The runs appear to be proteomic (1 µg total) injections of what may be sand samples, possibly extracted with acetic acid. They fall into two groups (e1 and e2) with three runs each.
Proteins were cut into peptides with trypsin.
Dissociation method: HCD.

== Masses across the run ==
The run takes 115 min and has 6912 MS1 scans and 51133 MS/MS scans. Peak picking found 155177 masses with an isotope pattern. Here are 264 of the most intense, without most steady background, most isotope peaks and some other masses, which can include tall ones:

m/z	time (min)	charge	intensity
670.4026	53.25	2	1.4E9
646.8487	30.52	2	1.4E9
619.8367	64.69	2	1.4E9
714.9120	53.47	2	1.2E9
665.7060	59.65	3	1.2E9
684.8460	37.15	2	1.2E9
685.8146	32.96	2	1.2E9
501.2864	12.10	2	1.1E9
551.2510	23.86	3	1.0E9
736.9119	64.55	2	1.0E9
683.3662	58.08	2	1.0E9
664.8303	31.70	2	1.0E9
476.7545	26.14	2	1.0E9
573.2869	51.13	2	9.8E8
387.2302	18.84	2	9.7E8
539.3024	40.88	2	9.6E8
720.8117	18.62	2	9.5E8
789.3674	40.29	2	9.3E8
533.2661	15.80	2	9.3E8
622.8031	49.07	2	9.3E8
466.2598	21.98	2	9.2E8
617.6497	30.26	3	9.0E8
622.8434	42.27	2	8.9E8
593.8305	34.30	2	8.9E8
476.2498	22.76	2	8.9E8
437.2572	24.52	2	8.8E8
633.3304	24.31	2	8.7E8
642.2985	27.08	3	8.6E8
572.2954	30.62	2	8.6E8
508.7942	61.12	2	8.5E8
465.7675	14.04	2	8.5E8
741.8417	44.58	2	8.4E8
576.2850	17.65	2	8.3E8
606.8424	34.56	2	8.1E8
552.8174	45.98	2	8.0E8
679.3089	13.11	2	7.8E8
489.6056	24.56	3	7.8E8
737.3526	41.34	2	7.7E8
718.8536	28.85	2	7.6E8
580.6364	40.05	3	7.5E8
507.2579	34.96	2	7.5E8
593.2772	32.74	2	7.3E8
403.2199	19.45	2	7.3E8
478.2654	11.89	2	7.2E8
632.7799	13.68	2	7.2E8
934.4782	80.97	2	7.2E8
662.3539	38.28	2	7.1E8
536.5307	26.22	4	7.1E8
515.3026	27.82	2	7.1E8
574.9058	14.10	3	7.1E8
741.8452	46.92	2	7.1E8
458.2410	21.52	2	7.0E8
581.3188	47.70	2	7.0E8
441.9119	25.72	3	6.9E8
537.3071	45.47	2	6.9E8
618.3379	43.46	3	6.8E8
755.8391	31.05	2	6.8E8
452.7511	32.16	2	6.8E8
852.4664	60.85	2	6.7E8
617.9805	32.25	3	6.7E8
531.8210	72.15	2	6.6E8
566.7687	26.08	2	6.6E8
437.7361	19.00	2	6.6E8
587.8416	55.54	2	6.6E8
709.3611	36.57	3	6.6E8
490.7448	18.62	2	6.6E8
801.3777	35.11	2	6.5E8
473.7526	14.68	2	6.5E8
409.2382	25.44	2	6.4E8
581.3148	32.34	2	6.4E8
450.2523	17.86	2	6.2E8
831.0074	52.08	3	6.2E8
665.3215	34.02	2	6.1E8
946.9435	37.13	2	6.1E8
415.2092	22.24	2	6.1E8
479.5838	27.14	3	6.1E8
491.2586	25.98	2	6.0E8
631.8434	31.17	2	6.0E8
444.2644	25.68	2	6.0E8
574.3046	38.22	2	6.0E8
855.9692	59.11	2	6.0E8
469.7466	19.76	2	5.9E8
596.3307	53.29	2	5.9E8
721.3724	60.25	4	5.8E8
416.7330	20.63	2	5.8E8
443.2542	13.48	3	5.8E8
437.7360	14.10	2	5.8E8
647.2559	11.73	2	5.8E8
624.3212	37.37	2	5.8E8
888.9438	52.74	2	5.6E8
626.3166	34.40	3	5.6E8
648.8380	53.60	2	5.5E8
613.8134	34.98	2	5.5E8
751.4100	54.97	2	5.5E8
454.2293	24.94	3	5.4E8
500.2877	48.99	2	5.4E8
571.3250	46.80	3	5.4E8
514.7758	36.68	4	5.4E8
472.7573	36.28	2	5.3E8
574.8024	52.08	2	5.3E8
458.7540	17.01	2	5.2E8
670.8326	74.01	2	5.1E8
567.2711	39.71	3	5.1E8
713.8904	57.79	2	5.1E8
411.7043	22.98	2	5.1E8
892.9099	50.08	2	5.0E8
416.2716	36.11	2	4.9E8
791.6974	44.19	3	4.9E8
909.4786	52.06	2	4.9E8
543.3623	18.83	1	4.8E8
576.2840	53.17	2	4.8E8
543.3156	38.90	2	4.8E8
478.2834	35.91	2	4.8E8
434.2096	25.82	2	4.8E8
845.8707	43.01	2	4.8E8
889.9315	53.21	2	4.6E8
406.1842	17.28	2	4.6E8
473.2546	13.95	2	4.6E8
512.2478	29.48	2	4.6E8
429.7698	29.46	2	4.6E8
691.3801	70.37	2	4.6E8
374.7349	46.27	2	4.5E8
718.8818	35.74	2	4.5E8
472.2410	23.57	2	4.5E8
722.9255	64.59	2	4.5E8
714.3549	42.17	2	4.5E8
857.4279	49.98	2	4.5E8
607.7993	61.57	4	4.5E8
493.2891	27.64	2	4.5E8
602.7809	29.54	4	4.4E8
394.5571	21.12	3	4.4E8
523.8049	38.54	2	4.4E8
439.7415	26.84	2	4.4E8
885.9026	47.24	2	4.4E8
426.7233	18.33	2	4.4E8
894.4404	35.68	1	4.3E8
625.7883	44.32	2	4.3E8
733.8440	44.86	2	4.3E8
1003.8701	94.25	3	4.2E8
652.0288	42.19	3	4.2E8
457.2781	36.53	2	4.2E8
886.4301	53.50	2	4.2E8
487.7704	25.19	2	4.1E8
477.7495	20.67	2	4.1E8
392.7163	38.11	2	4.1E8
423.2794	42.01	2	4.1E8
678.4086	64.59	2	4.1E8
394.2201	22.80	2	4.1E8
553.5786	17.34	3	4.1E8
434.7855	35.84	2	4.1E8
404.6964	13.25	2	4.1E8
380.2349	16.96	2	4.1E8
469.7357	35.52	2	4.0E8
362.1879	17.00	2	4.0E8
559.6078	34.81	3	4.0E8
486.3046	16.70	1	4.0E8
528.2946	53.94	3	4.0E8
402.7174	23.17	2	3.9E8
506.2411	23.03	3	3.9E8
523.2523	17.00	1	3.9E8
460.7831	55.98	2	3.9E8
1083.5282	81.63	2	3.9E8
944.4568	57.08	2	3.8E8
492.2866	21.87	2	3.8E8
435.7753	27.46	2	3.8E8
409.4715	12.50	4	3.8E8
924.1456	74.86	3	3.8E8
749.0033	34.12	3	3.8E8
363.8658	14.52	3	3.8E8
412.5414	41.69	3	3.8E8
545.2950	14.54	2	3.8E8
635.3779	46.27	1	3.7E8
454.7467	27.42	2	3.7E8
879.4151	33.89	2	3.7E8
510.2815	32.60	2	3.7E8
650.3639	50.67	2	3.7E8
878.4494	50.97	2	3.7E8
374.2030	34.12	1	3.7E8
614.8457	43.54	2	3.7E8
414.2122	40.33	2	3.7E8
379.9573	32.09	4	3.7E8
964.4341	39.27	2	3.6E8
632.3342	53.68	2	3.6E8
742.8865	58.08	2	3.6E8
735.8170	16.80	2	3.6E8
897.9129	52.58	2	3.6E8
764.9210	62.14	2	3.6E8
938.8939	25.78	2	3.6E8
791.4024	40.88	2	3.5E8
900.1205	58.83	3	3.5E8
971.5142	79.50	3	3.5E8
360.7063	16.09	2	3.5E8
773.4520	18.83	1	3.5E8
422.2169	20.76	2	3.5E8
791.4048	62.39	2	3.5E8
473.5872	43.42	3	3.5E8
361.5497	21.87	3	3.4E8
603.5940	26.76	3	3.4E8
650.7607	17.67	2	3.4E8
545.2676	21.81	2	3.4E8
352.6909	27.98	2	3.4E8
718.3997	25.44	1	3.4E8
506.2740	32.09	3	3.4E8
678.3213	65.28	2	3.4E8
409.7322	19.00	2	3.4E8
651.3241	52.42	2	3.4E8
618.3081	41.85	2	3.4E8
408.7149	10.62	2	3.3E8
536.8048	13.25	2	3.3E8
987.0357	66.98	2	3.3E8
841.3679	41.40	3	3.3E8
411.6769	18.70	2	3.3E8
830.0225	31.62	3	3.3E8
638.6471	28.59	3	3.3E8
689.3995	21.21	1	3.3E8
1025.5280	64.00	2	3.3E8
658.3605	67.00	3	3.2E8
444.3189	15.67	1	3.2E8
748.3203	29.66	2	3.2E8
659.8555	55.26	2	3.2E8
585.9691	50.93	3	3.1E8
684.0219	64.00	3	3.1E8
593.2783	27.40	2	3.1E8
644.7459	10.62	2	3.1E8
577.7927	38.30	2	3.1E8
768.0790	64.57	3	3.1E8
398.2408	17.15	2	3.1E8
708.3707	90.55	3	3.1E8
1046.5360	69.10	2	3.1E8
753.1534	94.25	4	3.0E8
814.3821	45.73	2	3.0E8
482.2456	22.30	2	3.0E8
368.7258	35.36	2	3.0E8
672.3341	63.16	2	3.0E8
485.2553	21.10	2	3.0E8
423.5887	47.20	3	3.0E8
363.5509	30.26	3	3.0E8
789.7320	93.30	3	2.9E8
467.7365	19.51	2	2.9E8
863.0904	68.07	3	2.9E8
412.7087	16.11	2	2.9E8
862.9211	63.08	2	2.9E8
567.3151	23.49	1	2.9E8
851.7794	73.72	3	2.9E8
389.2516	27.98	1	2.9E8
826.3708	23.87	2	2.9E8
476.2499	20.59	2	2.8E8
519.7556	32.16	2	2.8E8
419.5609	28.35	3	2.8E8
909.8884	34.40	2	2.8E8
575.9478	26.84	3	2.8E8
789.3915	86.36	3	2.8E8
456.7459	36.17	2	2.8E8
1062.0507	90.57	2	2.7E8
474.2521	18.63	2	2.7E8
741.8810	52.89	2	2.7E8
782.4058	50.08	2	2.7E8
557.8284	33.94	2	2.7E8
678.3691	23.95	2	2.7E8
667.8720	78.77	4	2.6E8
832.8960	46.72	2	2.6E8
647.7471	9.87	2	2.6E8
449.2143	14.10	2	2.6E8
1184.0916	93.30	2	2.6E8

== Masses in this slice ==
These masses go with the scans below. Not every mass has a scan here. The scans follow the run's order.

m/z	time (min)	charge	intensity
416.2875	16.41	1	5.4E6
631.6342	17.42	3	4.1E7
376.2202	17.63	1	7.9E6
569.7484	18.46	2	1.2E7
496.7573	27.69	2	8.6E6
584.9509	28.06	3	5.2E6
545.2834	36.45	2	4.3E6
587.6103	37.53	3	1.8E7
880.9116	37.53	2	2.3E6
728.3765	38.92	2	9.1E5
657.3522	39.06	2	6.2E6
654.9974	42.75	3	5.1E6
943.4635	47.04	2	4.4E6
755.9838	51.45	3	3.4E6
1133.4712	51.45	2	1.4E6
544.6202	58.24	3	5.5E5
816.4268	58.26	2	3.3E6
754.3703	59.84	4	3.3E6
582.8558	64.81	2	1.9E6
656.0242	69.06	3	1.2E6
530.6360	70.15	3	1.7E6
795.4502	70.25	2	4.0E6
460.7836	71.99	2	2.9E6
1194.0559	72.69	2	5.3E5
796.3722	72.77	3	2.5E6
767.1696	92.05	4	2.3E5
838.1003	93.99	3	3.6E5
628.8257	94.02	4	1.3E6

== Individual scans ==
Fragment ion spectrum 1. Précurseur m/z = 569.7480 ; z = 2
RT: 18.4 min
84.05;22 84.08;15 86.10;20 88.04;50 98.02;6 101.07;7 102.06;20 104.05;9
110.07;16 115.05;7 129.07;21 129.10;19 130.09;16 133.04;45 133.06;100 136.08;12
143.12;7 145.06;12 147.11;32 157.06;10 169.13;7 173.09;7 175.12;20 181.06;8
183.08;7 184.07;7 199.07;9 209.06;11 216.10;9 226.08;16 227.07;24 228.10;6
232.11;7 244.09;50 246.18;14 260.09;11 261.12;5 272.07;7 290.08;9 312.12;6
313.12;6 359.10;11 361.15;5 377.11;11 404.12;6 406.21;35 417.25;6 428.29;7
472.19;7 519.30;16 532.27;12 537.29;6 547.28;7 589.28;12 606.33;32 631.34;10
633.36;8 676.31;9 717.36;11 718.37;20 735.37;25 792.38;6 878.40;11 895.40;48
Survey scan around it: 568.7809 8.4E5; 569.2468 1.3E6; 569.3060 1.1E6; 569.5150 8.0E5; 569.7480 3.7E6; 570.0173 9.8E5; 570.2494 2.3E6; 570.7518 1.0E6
Fragment matches: 147.11 y1 +K; 246.18 y2 +V; 406.21 y3 +C(+57.02); 519.30 y4 +L; 606.33 y5 +S; 735.37 y6 +E; 895.40 y7 +C(+57.02); 244.09 b2 +DQ; 404.12 b3 +C(+57.02); 129.10 y1-H2O; 130.09 y1-NH3; 717.36 y6-H2O; 226.08 b2-H2O; 227.07 b2-NH3; 88.04 a1; 216.10 a2; 359.10 int(C(+57.02)ES-H2O); 361.15 int(SLC(+57.02)); 377.11 int(C(+57.02)ES); 84.05 E-H2O immonium; 84.08 K-NH3 immonium; 86.10 L/I immonium; 101.07 Q immonium; 102.06 E immonium; 133.04 C(cam) immonium
First choice: DQC(+57.02)ESLC(+57.02)VK
Probability: 0.99
Also possible: none found

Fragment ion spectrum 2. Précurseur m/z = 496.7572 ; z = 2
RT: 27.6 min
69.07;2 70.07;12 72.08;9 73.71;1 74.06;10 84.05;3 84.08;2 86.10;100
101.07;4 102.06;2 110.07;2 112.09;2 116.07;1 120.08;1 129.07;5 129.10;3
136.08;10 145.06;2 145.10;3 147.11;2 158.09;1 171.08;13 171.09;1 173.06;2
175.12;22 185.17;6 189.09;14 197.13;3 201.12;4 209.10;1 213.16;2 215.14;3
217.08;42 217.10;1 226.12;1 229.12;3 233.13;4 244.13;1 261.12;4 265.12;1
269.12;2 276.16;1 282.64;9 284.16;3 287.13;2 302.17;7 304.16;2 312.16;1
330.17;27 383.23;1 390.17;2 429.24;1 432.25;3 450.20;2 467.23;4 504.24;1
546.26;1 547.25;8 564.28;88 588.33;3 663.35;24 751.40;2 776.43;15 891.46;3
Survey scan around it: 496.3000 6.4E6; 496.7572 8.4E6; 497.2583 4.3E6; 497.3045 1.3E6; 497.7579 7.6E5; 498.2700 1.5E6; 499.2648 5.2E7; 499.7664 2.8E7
Fragment matches: 175.12 y1 +R; 304.16 y2 +E; 467.23 y3 +Y; 564.28 y4 +P; 282.64 y4(2+); 663.35 y5 +V; 776.43 y6 +I; 891.46 y7 +D; 217.08 b2 +TD; 330.17 b3 +I; 429.24 b4 +V; 158.09 y1-NH3; 287.13 y2-NH3; 450.20 y3-NH3; 546.26 y4-H2O; 547.25 y4-NH3; 312.16 b3-H2O; 74.06 a1; 189.09 a2; 302.17 a3; 185.17 int(IV-CO); 197.13 int(VP); 201.12 int(DI-CO); 213.16 int(IV); 229.12 int(DI); 233.13 int(PY-CO); 261.12 int(PY); 390.17 int(PYE); 70.07 P immonium; 72.08 V immonium; 84.05 E-H2O immonium; 86.10 L/I immonium; 102.06 E immonium; 112.09 R-NH3 immonium; 136.08 Y immonium
First choice: TDIVPYER
Probability: 0.99
Also possible: none found

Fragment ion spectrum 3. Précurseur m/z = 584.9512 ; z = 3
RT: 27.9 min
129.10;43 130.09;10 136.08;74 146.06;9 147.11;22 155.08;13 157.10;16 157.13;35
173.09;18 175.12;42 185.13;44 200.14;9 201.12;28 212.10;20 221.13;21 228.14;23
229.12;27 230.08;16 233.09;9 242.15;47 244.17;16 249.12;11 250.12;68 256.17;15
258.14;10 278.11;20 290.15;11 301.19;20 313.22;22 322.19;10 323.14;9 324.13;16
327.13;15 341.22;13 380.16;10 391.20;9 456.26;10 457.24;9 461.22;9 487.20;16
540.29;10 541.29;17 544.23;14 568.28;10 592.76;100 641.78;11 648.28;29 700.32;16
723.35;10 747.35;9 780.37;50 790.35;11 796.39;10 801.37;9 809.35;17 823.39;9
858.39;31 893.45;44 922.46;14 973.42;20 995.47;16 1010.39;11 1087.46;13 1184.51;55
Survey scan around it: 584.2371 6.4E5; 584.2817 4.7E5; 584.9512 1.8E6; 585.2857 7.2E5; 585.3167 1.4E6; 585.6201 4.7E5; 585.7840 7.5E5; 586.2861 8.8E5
Fragment matches: 175.12 y1 +R; 290.15 y2 +D; 540.29 y4 +HL; 700.32 y5 +C(+57.02); 801.37 y6 +T; 858.39 y7 +G; 973.42 y8 +D; 1087.46 y9 +N; 544.23 y9(2+); 1184.51 y10 +P; 592.76 y10(2+); 185.13 b2 +LA; 242.15 b3 +G; 341.22 b4 +V; 648.28 y11-H2O(2+); 747.35 y13-H2O(2+); 723.35 b14-H2O(2+); 157.13 a2; 313.22 a4; 228.14 int(AGV); 256.17 int(GVV); 327.13 int(PND)
First choice: LAGVVEPNDGTC(+57.02)HLDR
Probability: 0.99
Also possible: none found

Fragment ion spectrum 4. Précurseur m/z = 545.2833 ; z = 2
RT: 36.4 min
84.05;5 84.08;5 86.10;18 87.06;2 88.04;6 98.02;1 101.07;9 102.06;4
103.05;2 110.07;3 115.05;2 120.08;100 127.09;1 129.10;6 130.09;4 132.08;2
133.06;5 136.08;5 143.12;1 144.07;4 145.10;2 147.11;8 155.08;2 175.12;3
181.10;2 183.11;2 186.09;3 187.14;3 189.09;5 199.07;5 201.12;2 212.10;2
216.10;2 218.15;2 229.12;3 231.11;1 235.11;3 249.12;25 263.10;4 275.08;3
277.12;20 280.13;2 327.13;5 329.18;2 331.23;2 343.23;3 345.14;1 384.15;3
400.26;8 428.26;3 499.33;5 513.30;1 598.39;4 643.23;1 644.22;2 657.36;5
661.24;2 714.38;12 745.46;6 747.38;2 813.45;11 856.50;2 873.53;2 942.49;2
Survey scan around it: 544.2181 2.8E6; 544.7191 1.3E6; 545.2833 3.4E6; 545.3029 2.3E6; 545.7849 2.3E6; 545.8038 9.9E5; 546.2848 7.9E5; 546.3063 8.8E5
Fragment matches: 147.11 y1 +K; 218.15 y2 +A; 331.23 y3 +L; 657.36 y6 +PND; 329.18 y6(2+); 714.38 y7 +G; 813.45 y8 +V; 942.49 y9 +E; 277.12 b2 +FE; 129.10 y1-H2O; 130.09 y1-NH3; 201.12 y2-NH3; 249.12 a2; 127.09 int(GP-CO); 155.08 int(GP); 212.10 int(PN); 229.12 int(EV); 327.13 int(PND); 384.15 int(GPND); 84.05 E-H2O immonium; 84.08 K-NH3 immonium; 86.10 L/I immonium; 87.06 N immonium; 88.04 D immonium; 102.06 E immonium; 120.08 F immonium
First choice: FEVGPNDLAK
Probability: 0.99
Also possible: none found

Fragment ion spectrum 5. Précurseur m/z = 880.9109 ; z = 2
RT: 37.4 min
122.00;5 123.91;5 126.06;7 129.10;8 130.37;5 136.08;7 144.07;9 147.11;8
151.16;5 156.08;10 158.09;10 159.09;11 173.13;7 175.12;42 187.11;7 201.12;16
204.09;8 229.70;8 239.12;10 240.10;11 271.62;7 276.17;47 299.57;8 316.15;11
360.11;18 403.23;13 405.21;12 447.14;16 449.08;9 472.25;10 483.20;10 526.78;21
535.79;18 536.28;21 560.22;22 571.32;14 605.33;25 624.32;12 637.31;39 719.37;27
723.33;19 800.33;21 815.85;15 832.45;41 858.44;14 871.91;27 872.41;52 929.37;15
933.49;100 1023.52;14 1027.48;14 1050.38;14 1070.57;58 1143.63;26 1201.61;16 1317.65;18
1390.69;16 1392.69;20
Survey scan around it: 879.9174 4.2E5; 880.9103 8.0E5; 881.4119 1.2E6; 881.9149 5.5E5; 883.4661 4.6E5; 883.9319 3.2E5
Fragment matches: 175.12 y1 +R; 276.17 y2 +T; 405.21 y3 +E; 605.33 y5 +SI; 719.37 y6 +N; 832.45 y7 +L; 933.49 y8 +T; 1070.57 y9 +H; 535.79 y9(2+); 1201.61 y10 +M; 723.33 y12(2+) +ED; 201.12 b2 +LS; 316.15 b3 +D; 560.22 b5 +ED; 929.37 b8 +MHT; 158.09 y1-NH3; 526.78 y9-H2O(2+); 815.85 y14-NH3(2+); 173.13 a2; 871.91 p-H2O(2+); 872.41 p-NH3(2+); 239.12 int(HT); 360.11 int(DED); 447.14 int(SDED)
First choice: LSDEDMHTLNSIETR
Probability: 0.99
Also possible: none found

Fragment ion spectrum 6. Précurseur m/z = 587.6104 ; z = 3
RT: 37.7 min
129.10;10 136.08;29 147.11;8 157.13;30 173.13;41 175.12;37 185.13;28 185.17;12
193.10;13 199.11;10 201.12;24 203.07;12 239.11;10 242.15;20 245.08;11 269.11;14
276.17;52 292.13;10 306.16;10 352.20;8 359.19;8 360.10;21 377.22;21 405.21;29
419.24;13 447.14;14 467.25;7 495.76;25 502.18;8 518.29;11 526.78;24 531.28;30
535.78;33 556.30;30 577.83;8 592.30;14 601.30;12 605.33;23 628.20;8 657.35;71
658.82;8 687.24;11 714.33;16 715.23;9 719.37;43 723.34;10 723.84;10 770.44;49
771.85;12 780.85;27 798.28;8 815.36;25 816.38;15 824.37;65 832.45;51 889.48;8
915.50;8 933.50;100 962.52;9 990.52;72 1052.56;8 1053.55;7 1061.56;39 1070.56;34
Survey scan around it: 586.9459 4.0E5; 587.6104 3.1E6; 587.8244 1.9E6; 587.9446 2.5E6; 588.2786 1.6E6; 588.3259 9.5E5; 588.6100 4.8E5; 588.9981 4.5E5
Same neutral mass as scan 5, at another charge and at about the same time. Shared peaks include that scan's y3, y5, y6, y7, y8, y9, y9(2+) and y12(2+).
Fragment matches: 175.12 y1 +R; 276.17 y2 +T; 405.21 y3 +E; 518.29 y4 +I; 605.33 y5 +S; 719.37 y6 +N; 832.45 y7 +L; 933.50 y8 +T; 467.25 y8(2+); 1070.56 y9 +H; 535.78 y9(2+); 601.30 y10(2+) +M; 658.82 y11(2+) +D; 723.34 y12(2+) +E; 780.85 y13(2+) +D; 824.37 y14(2+) +S; 201.12 b2 +LS; 915.50 y8-H2O; 1052.56 y9-H2O; 526.78 y9-H2O(2+); 592.30 y10-H2O(2+); 714.33 y12-H2O(2+); 771.85 y13-H2O(2+); 815.36 y14-H2O(2+); 173.13 a2; 203.07 int(SD); 239.11 int(HT); 245.08 int(DE); 269.11 int(MH); 352.20 int(HTL); 360.10 int(DED); 447.14 int(SDED); 723.84 y12(2+) isotope
First choice: LSDEDMHTLNSIETR
Probability: 0.99
Also possible: none found

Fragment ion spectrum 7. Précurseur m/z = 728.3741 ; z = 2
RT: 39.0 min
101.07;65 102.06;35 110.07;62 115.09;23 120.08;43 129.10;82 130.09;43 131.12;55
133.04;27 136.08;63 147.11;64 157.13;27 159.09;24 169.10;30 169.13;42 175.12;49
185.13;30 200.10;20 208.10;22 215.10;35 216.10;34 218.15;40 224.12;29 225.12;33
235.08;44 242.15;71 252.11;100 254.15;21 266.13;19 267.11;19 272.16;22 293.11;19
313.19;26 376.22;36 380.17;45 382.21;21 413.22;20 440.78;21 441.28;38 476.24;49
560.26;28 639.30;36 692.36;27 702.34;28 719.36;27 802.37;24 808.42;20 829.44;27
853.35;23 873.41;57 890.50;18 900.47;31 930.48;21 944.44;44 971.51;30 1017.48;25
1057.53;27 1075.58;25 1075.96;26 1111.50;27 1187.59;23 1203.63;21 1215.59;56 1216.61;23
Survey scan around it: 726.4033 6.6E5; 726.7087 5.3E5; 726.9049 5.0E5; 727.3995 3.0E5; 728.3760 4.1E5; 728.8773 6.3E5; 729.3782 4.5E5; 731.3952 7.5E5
Fragment matches: 147.11 y1 +K; 218.15 y2 +A; 376.22 y4 +SA; 1075.58 y10; 1203.63 y11 +Q; 252.11 b2 +NH; 380.17 b3 +Q; 853.35 b7; 129.10 y1-H2O; 130.09 y1-NH3; 272.16 y3-NH3; 235.08 b2-NH3; 224.12 a2; 719.36 p-NH3(2+); 101.07 Q immonium; 102.06 E immonium; 110.07 H immonium; 159.09 W immonium
First choice: NHQWTEGLLSAAK with an M+1 precursor
Probability: 0.99
Also possible: none found

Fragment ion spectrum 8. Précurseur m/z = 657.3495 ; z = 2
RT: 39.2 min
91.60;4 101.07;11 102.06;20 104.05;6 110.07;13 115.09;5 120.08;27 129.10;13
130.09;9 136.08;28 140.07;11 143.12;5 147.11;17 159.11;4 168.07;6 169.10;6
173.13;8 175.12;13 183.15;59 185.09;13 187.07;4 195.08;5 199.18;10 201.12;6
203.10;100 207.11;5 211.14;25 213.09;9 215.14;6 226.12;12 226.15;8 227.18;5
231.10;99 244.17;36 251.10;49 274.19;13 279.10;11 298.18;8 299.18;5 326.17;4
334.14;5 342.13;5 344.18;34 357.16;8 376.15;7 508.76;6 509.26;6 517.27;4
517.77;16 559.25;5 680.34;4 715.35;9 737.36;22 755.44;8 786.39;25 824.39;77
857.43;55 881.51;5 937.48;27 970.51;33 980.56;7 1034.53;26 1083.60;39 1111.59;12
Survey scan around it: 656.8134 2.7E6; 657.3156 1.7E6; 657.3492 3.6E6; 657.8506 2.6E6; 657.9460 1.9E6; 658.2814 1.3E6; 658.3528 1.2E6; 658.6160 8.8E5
Fragment matches: 203.10 y2 +PS; 334.14 y3 +M; 559.25 y5 +PQ; 715.35 y6 +R; 786.39 y7 +A; 857.43 y8 +A; 970.51 y9 +L; 1083.60 y10 +L; 231.10 b2 +TE; 344.18 b3 +L; 755.44 b7; 980.56 b9 +PQ; 1111.59 b10 +M; 185.09 y2-H2O; 213.09 b2-H2O; 326.17 b3-H2O; 199.18 int(LL-CO); 226.12 int(PQ); 227.18 int(LL); 299.18 int(AAR); 357.16 int(PQM); 101.07 Q immonium; 102.06 E immonium; 104.05 M immonium
First choice: TELLAARPQMPS
Probability: 0.99
Also possible: none found

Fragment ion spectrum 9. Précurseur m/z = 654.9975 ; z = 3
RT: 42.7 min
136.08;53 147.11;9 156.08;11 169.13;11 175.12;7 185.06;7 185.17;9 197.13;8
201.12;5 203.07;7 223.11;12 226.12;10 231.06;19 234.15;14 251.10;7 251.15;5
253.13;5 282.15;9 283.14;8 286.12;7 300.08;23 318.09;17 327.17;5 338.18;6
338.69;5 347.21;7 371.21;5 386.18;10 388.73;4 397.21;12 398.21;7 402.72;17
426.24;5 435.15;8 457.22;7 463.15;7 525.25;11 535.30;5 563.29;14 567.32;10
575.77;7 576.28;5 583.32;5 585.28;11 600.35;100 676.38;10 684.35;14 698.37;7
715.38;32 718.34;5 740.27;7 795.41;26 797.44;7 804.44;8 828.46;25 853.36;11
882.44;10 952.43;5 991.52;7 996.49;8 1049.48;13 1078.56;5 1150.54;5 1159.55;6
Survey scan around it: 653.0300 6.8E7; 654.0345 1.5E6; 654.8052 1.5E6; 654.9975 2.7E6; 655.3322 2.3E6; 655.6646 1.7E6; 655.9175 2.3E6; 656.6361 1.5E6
Fragment matches: 147.11 y1 +K; 234.15 y2 +S; 397.21 y3 +Y; 567.32 y5 +GL; 698.37 y6 +M; 795.41 y7 +P; 398.21 y7(2+); 882.44 y8 +S; 996.49 y9 +N; 1159.55 y10 +Y; 226.12 b2 +PQ; 327.17 b3 +T; 426.24 b4 +V; 563.29 b5 +H; 282.15 b5(2+); 676.38 b6 +L; 338.69 b6(2+); 804.44 b7 +Q; 402.72 b7(2+); 576.28 b10-NH3(2+); 718.34 b13-H2O(2+); 535.30 a5; 286.12 int(PMG); 338.18 int(TVH); 136.08 Y immonium
First choice: PQTVHLQYNSPMGLYSK
Probability: 0.99
Also possible: none found

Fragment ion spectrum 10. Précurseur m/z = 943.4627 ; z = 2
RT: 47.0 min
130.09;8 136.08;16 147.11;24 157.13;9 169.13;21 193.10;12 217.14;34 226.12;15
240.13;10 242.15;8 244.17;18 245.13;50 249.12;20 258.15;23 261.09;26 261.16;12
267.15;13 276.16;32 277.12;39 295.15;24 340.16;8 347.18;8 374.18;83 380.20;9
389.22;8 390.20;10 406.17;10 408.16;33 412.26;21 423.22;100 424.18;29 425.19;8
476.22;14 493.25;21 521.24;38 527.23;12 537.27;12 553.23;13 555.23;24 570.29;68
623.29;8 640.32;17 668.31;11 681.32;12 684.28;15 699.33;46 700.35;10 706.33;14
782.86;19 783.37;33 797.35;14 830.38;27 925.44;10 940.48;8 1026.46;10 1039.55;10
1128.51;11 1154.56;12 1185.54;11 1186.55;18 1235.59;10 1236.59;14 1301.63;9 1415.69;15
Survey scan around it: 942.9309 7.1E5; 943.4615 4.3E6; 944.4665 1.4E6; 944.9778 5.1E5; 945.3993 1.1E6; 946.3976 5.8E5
Fragment matches: 147.11 y1 +K; 244.17 y2 +P; 412.26 y4 +PA; 940.48 y9; 1039.55 y10 +V; 1154.56 y11 +D; 1301.63 y12 +F; 1415.69 y13 +N; 130.09 y1-NH3; 699.33 y13-H2O(2+); 340.16 b4-H2O; 830.38 b8-NH3
First choice: AGQTLNFDVNVEGEPAPK
Probability: 0.90
Also possible: none found

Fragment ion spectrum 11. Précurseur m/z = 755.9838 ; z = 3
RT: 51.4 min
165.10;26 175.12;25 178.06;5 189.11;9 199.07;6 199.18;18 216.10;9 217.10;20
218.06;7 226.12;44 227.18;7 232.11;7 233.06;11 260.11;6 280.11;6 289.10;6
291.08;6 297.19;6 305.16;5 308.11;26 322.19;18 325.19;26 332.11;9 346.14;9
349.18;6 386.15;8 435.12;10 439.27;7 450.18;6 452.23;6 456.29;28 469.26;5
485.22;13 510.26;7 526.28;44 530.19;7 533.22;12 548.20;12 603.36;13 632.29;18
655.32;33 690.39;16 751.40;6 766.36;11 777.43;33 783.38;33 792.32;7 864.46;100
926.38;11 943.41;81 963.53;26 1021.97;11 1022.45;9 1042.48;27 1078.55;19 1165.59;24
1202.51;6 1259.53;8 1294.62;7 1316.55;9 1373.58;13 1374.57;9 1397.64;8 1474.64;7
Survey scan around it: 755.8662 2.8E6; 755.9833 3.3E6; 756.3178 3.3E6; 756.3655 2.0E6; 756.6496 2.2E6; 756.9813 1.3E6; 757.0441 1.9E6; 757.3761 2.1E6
Fragment matches: 175.12 y1 +R; 322.19 y2 +F; 469.26 y3 +F; 526.28 y4 +G; 655.32 y5 +E; 783.38 y6 +Q; 943.41 y7 +C(+57.02); 1042.48 y8 +V; 1202.51 y9 +C(+57.02); 1259.53 y10 +G; 1316.55 y11 +G; 1373.58 y12 +G; 308.11 b2 +FC(+57.02); 533.22 b4 +PQ; 632.29 b5 +V; 792.32 b6 +C(+57.02); 305.16 y2-NH3; 452.23 y3-NH3; 766.36 y6-NH3; 926.38 y7-NH3; 280.11 a2; 216.10 int(TGG); 218.06 int(GC(+57.02)); 226.12 int(PQ); 232.11 int(VC(+57.02)-CO); 260.11 int(VC(+57.02)); 289.10 int(C(+57.02)Q); 325.19 int(PQV); 386.15 int(C(+57.02)PQ); 485.22 int(C(+57.02)PQV)
First choice: FC(+57.02)PQVC(+57.02)TGGGC(+57.02)VC(+57.02)QEGFFR
Probability: 0.99
Also possible: none found

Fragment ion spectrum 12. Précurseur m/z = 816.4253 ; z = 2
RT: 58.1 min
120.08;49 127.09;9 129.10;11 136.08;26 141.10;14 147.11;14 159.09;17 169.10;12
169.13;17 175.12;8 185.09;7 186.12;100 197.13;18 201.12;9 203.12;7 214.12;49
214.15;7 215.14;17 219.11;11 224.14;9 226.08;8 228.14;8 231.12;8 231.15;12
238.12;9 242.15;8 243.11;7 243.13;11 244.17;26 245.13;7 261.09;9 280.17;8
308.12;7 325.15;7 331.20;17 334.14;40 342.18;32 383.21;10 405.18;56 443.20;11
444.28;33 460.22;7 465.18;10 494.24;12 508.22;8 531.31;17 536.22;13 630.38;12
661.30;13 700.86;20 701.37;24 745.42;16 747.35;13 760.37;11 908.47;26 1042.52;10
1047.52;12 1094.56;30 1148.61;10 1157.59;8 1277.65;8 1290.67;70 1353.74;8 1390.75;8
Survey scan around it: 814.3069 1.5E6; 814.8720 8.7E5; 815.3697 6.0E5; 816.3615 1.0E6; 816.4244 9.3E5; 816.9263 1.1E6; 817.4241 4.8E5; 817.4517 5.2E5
Fragment matches: 147.11 y1 +K; 244.17 y2 +P; 331.20 y3 +S; 444.28 y4 +L; 531.31 y5 +S; 630.38 y6 +V; 745.42 y7 +D; 908.47 y8 +Y; 1094.56 y9 +W; 1290.67 y11 +PV; 214.12 b2 +NV; 342.18 b3 +Q; 129.10 y1-H2O; 700.86 y12-H2O(2+); 325.15 b3-NH3; 186.12 a2; 169.13 int(PV-CO); 185.09 int(SP); 197.13 int(PV); 201.12 int(SL); 228.14 int(VQ); 383.21 int(PVW); 661.30 int(PVWYD); 760.37 int(PVWYDV); 136.08 Y immonium; 159.09 W immonium; 701.37 y12-H2O(2+) isotope
First choice: NVQPVWYDVSLSPK
Probability: 0.99
Also possible: none found

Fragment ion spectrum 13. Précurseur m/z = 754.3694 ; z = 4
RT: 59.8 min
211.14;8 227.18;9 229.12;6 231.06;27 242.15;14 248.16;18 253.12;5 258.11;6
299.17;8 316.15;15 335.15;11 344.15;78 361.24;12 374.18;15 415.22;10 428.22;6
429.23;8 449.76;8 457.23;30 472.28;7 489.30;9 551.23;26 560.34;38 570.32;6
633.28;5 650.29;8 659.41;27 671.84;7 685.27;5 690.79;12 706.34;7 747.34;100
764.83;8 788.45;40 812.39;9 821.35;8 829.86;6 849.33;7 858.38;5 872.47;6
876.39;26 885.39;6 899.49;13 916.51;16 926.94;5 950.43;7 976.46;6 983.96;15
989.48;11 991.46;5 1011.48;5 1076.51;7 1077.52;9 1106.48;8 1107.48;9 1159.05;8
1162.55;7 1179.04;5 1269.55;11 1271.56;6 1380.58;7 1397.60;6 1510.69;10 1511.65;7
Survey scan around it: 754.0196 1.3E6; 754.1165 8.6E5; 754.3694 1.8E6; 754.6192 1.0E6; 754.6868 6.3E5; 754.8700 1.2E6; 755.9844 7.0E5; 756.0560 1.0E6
Fragment matches: 248.16 y2 +TK; 361.24 y3 +I; 489.30 y4 +Q; 560.34 y5 +A; 659.41 y6 +V; 788.45 y7 +E; 916.51 y8 +Q; 231.06 b2 +DD; 344.15 b3 +L; 457.23 b4 +I; 570.32 b5 +I; 983.96 b17(2+); 472.28 y4-NH3; 899.49 y8-NH3; 449.76 y8-H2O(2+); 316.15 a3; 429.23 a4; 227.18 int(LI); 229.12 int(DL); 242.15 int(IQ); 258.11 int(QE); 299.17 int(VAQ); 428.22 int(QEVA)
First choice: DDLIIQYGNLHHGNFNDMQEVAQITK with an M+1 precursor
Probability: 0.80
Also possible: none found

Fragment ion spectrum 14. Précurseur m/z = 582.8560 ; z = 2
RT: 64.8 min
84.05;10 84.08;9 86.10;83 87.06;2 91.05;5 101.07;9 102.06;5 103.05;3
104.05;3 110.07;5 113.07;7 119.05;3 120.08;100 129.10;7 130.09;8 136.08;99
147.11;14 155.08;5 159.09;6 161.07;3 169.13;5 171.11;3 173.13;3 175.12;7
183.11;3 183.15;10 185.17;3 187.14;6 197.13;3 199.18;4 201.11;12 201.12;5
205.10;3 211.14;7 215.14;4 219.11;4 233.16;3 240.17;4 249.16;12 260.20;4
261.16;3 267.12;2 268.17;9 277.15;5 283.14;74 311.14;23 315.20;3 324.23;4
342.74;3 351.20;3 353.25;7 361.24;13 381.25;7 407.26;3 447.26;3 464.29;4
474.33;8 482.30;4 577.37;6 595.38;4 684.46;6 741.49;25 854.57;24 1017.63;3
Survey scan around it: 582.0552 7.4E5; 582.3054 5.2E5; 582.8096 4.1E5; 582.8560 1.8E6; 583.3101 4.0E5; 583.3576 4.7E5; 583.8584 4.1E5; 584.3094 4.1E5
Fragment matches: 147.11 y1 +K; 260.20 y2 +I; 361.24 y3 +T; 474.33 y4 +I; 684.46 y6 +PI; 342.74 y6(2+); 741.49 y7 +G; 854.57 y8 +L; 1017.63 y9 +Y; 311.14 b2 +FY; 129.10 y1-H2O; 130.09 y1-NH3; 283.14 a2; 155.08 int(GP); 171.11 int(LG); 183.15 int(PI-CO); 187.14 int(IT-CO); 197.13 int(IT-H2O); 211.14 int(PI); 215.14 int(IT); 249.16 int(YL-CO); 268.17 int(LGP); 277.15 int(YL); 324.23 int(PII); 381.25 int(LGPI); 84.08 K-NH3 immonium; 86.10 L/I immonium; 120.08 F immonium; 136.08 Y immonium
First choice: FYLGPIITIK
Probability: 0.99
Also possible: none found

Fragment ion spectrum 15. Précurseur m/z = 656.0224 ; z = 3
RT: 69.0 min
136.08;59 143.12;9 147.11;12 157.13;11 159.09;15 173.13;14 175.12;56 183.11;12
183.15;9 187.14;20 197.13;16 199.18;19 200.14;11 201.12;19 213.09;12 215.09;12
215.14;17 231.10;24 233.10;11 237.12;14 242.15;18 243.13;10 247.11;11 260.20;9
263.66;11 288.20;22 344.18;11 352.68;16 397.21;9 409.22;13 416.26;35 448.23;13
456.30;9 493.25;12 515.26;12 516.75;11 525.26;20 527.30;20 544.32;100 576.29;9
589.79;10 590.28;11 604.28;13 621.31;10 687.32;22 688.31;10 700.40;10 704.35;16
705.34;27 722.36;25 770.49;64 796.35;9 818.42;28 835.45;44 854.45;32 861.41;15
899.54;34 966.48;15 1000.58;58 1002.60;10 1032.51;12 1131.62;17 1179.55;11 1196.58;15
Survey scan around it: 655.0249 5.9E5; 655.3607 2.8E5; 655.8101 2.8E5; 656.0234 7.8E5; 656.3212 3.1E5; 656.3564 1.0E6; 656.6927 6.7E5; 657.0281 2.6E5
Fragment matches: 175.12 y1 +R; 288.20 y2 +L; 416.26 y3 +Q; 544.32 y4 +Q; 770.49 y6 +LL; 899.54 y7 +E; 1000.58 y8 +T; 1131.62 y9 +M; 242.15 b2 +QL; 493.25 b4 +NH; 621.31 b5 +Q; 722.36 b6 +T; 835.45 b7 +L; 966.48 b8 +M; 1196.58 b10 +TE; 527.30 y4-NH3; 854.45 y14-NH3(2+); 604.28 b5-NH3; 704.35 b6-H2O; 705.34 b6-NH3; 352.68 b6-H2O(2+); 818.42 b7-NH3; 409.22 b7-H2O(2+); 525.26 b9-H2O(2+); 1179.55 b10-NH3; 589.79 b10-H2O(2+); 590.28 b10-NH3(2+); 187.14 int(TL-CO); 197.13 int(TL-H2O); 213.09 int(TE-H2O); 215.09 int(MT-H2O); 215.14 int(TL); 231.10 int(TE); 233.10 int(MT); 243.13 int(EL)
First choice: QLNHQTLMTELLQQLR
Probability: 0.99
Also possible: none found

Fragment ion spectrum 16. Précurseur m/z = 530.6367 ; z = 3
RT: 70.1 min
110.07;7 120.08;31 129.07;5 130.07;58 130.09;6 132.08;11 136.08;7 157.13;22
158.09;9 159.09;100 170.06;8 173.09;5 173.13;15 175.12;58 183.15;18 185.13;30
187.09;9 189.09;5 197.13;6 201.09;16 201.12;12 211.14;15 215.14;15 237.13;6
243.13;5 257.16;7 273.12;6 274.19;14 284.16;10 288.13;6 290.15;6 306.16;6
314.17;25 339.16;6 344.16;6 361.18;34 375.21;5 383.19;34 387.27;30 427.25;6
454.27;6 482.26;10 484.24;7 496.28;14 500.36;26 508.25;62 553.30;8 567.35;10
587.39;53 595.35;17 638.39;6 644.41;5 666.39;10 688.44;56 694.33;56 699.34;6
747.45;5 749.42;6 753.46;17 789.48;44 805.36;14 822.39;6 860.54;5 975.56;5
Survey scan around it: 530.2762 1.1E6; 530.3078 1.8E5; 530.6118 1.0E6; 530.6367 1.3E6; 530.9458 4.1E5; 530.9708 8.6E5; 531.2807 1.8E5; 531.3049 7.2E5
Fragment matches: 175.12 y1 +R; 274.19 y2 +V; 387.27 y3 +L; 500.36 y4 +L; 587.39 y5 +S; 688.44 y6 +T; 789.48 y7 +T; 975.56 y8 +W; 185.13 b2 +IA; 314.17 b3 +E; 427.25 b4 +L; 158.09 y1-NH3; 257.16 y2-NH3; 496.28 b5-H2O; 157.13 a2; 173.09 int(AE-CO); 173.13 int(LS-CO); 189.09 int(ST); 201.09 int(AE); 201.12 int(LS); 215.14 int(EL-CO); 243.13 int(EL); 288.13 int(TW); 159.09 W immonium
First choice: IAELSTWTTSLLVR
Probability: 0.99
Also possible: none found
Likely interfering peptide: LPIGDVATQWFADR, charge 3, m/z 530.28; its peaks: 211.14 b2; 290.15 y2; 361.18 y3; 508.25 y4; 595.35 b6; 694.33 y5; 822.39 y6

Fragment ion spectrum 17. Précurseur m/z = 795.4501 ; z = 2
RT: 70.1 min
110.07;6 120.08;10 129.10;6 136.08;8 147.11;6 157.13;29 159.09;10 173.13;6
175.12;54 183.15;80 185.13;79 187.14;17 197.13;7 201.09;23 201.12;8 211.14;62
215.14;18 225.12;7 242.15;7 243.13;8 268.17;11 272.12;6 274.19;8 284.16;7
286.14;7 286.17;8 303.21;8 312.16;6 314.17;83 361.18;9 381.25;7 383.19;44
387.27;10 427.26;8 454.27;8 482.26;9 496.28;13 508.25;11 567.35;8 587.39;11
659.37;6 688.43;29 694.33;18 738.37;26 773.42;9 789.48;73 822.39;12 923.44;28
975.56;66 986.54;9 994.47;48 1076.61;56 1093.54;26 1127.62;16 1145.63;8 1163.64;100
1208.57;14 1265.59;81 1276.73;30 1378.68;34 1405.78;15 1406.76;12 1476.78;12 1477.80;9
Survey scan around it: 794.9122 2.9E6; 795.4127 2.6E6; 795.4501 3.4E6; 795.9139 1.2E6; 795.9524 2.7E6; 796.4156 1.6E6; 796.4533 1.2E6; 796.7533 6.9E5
The same neutral mass as scan 16, in a different charge state and at about the same time. Recurring here: that scan's b3, b4, y1, y2, y3, y6, y7 and y8.
Fragment matches: 175.12 y1 +R; 274.19 y2 +V; 387.27 y3 +L; 688.43 y6 +TSL; 789.48 y7 +T; 975.56 y8 +W; 1076.61 y9 +T; 1163.64 y10 +S; 1276.73 y11 +L; 1405.78 y12 +E; 185.13 b2 +IA; 314.17 b3 +E; 427.26 b4 +L; 1145.63 y10-H2O; 496.28 b5-H2O; 157.13 a2; 173.13 int(LS-CO); 201.09 int(AE); 201.12 int(LS); 215.14 int(EL-CO); 225.12 int(EL-H2O); 243.13 int(EL); 159.09 W immonium
First choice: IAELSTWTTSLLVR
Probability: 0.99
Also possible: none found
Likely interfering peptide: LPIGDVATQWFADR, charge 2, m/z 794.91; its peaks: 211.14 b2; 361.18 y3; 381.25 b4; 508.25 y4; 694.33 y5; 822.39 y6; 923.44 y7; 994.47 y8; 1093.54 y9; 1208.57 y10; 1265.59 y11; 1378.68 y12

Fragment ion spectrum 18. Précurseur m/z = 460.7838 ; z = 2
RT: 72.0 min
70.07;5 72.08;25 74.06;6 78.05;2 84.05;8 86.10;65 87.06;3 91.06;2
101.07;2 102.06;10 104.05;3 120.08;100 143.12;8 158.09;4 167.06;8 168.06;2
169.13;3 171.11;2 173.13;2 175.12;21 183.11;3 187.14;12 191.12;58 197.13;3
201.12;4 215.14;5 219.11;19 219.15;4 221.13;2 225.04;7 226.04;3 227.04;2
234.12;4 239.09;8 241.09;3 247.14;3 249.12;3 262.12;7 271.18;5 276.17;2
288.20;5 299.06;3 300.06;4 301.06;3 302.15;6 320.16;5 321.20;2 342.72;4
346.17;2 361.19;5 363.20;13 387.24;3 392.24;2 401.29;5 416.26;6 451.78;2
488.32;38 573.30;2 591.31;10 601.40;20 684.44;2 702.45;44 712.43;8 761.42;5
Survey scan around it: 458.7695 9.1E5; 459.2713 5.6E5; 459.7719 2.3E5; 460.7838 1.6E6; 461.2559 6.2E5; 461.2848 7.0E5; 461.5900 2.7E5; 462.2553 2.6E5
Fragment matches: 175.12 y1 +R; 288.20 y2 +L; 401.29 y3 +L; 488.32 y4 +S; 601.40 y5 +L; 702.45 y6 +T; 219.11 b2 +AF; 320.16 b3 +T; 158.09 y1-NH3; 271.18 y2-NH3; 684.44 y6-H2O; 342.72 y6-H2O(2+); 416.26 y7-H2O(2+); 302.15 b3-H2O; 191.12 a2; 451.78 p-H2O(2+); 173.13 int(LS-CO); 183.11 int(LS-H2O); 187.14 int(TL-CO); 197.13 int(TL-H2O); 201.12 int(LS); 215.14 int(TL); 221.13 int(FT-CO); 249.12 int(FT); 74.06 T immonium; 86.10 L/I immonium; 120.08 F immonium
First choice: AFTLSLLR
Probability: 0.99
Also possible: none found
Likely interfering peptide: VFNFLGLEVSTR, charge 3, m/z 461.26; its peaks: 247.14 b2; 276.17 y2; 361.19 b3; 363.20 y3; 591.31 y5; 761.42 y7

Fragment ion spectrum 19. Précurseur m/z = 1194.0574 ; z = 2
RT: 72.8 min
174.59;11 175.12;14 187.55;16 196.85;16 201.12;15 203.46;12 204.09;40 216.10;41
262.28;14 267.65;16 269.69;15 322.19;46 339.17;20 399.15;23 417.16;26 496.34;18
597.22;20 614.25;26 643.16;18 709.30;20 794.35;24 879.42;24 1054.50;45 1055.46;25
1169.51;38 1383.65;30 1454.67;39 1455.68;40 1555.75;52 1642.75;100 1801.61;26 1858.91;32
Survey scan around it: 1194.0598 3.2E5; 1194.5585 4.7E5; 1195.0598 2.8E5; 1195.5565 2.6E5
Fragment matches: 175.12 y1 +R; 322.19 y2 +F; 794.35 y6; 1054.50 y8 +IF; 1169.51 y9 +D; 1383.65 y11 +TL; 1454.67 y12 +A; 1555.75 y13 +T; 1642.75 y14 +S; 216.10 b2 +NT; 614.25 b6-H2O; 1455.68 y12 isotope
First choice: NTEGETISTATLDIFQNDDFR
Probability: 0.99
Also possible: none found

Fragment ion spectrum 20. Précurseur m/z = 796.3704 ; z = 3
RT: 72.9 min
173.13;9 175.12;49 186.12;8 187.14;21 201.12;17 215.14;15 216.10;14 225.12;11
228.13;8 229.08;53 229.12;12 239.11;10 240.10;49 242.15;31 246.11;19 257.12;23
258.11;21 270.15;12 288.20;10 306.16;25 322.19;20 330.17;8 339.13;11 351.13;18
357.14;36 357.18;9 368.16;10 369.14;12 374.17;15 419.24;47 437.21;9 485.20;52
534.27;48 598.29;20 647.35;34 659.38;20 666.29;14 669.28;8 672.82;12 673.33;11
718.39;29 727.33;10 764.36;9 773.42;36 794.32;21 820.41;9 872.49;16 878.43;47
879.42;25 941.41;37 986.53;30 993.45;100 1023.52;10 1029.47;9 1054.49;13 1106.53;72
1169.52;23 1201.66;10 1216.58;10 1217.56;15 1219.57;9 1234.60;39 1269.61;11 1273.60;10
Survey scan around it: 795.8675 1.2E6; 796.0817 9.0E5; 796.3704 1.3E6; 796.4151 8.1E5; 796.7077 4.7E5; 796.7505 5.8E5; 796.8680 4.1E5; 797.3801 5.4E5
The same neutral mass as scan 19, at another charge and at about the same time. Shared peaks include that scan's b2, y1, y2, y8 and y9.
Fragment matches: 175.12 y1 +R; 322.19 y2 +F; 437.21 y3 +D; 666.29 y5 +ND; 941.41 y7 +FQ; 1054.49 y8 +I; 1169.52 y9 +D; 878.43 y15(2+); 216.10 b2 +NT; 727.33 b7-H2O
First choice: NTEGETISTATLDIFQNDDFR
Probability: 0.90
Also possible: none found

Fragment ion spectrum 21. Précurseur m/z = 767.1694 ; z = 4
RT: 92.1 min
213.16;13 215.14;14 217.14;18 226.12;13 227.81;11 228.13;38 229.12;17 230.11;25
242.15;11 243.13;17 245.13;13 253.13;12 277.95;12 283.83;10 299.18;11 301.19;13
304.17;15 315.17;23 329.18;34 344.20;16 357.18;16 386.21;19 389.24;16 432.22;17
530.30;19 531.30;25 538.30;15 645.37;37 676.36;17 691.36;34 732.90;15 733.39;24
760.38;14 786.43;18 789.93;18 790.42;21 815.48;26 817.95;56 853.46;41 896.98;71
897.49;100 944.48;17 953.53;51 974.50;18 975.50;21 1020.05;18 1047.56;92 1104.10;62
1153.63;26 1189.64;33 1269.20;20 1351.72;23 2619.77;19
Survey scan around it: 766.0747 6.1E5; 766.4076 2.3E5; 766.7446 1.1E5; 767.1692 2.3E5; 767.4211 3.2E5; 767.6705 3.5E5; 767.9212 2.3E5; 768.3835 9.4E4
Fragment matches: 389.24 y3 +LEK; 676.36 y12(2+); 732.90 y13(2+) +I; 817.95 y15(2+) +GL; 853.46 y16(2+) +A; 896.98 y17(2+) +S; 953.53 y18(2+) +L; 1047.56 y20(2+) +GM; 1104.10 y21(2+) +L; 228.13 b3 +AGV; 432.22 b5 +FG; 531.30 b6 +V; 1153.63 b25(2+); 213.16 int(VL); 215.14 int(EL-CO); 217.14 int(ML-CO); 230.11 int(SAA); 242.15 int(AAV); 243.13 int(EL); 245.13 int(ML); 304.17 int(GVF); 315.17 int(GVSA); 329.18 int(VSAA); 733.39 y13(2+) isotope; 897.49 y17(2+) isotope
First choice: AGVFGVSAAVLGMLSAGLIGGHRPSEELLEK
Probability: 0.90
Also possible: none found

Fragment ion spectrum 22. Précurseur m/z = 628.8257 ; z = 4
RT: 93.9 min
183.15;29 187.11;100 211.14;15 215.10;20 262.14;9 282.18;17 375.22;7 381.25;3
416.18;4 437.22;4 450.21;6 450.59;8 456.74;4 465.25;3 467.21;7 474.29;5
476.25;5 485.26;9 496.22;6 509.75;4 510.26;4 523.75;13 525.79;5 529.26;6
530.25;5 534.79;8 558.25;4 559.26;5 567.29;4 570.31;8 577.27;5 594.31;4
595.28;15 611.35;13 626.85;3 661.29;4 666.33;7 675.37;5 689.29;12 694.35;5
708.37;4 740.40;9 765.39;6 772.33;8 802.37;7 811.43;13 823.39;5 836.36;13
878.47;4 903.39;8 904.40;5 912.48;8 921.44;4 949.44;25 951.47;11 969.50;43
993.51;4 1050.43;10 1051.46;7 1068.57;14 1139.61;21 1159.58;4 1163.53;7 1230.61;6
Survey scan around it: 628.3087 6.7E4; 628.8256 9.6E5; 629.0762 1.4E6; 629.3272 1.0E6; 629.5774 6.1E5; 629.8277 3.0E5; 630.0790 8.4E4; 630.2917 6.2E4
Fragment matches: 262.14 y2 +DK; 375.22 y3 +L; 474.29 y4 +V; 611.35 y5 +H; 740.40 y6 +E; 811.43 y7 +A; 912.48 y8 +T; 456.74 y8(2+); 969.50 y9 +G; 485.26 y9(2+); 1068.57 y10 +V; 534.79 y10(2+); 1139.61 y11 +A; 570.31 y11(2+); 626.85 y12(2+) +I; 675.37 y13(2+) +P; 450.59 y13(3+); 215.10 b2 +DV; 772.33 b6; 903.39 b7 +M; 1163.53 b9 +FL; 951.47 b17(2+); 476.25 y9-H2O(2+); 525.79 y10-H2O(2+); 187.11 a2; 183.15 int(LP-CO); 211.14 int(LP); 282.18 int(PIA); 381.25 int(PIAV); 416.18 int(HMF); 437.22 int(AEHV); 465.25 int(HVLD); 529.26 int(HMFL); 558.25 int(FSWH)
First choice: DVFSWHMFLPIAVGTAEHVLDK
Probability: 0.99
Also possible: none found

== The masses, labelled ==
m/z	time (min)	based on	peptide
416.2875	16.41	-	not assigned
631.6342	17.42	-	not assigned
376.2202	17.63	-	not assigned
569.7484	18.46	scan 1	DQC(+57.02)ESLC(+57.02)VK
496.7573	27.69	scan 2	TDIVPYER
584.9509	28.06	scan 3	LAGVVEPNDGTC(+57.02)HLDR
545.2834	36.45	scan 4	FEVGPNDLAK
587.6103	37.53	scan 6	LSDEDMHTLNSIETR
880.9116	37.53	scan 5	LSDEDMHTLNSIETR
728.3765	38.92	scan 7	NHQWTEGLLSAAK with an M+1 precursor
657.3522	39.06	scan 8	TELLAARPQMPS
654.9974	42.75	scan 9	PQTVHLQYNSPMGLYSK
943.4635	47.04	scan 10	AGQTLNFDVNVEGEPAPK
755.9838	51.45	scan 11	FC(+57.02)PQVC(+57.02)TGGGC(+57.02)VC(+57.02)QEGFFR
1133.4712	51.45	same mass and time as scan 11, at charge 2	FC(+57.02)PQVC(+57.02)TGGGC(+57.02)VC(+57.02)QEGFFR
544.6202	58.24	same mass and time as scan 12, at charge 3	NVQPVWYDVSLSPK
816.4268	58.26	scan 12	NVQPVWYDVSLSPK
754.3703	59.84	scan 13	DDLIIQYGNLHHGNFNDMQEVAQITK with an M+1 precursor (uncertain)
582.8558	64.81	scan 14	FYLGPIITIK
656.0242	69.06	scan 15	QLNHQTLMTELLQQLR
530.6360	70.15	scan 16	IAELSTWTTSLLVR
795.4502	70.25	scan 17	IAELSTWTTSLLVR
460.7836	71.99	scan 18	AFTLSLLR
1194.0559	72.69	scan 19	NTEGETISTATLDIFQNDDFR
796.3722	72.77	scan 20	NTEGETISTATLDIFQNDDFR
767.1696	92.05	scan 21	AGVFGVSAAVLGMLSAGLIGGHRPSEELLEK
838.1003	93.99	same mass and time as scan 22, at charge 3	DVFSWHMFLPIAVGTAEHVLDK
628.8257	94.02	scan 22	DVFSWHMFLPIAVGTAEHVLDK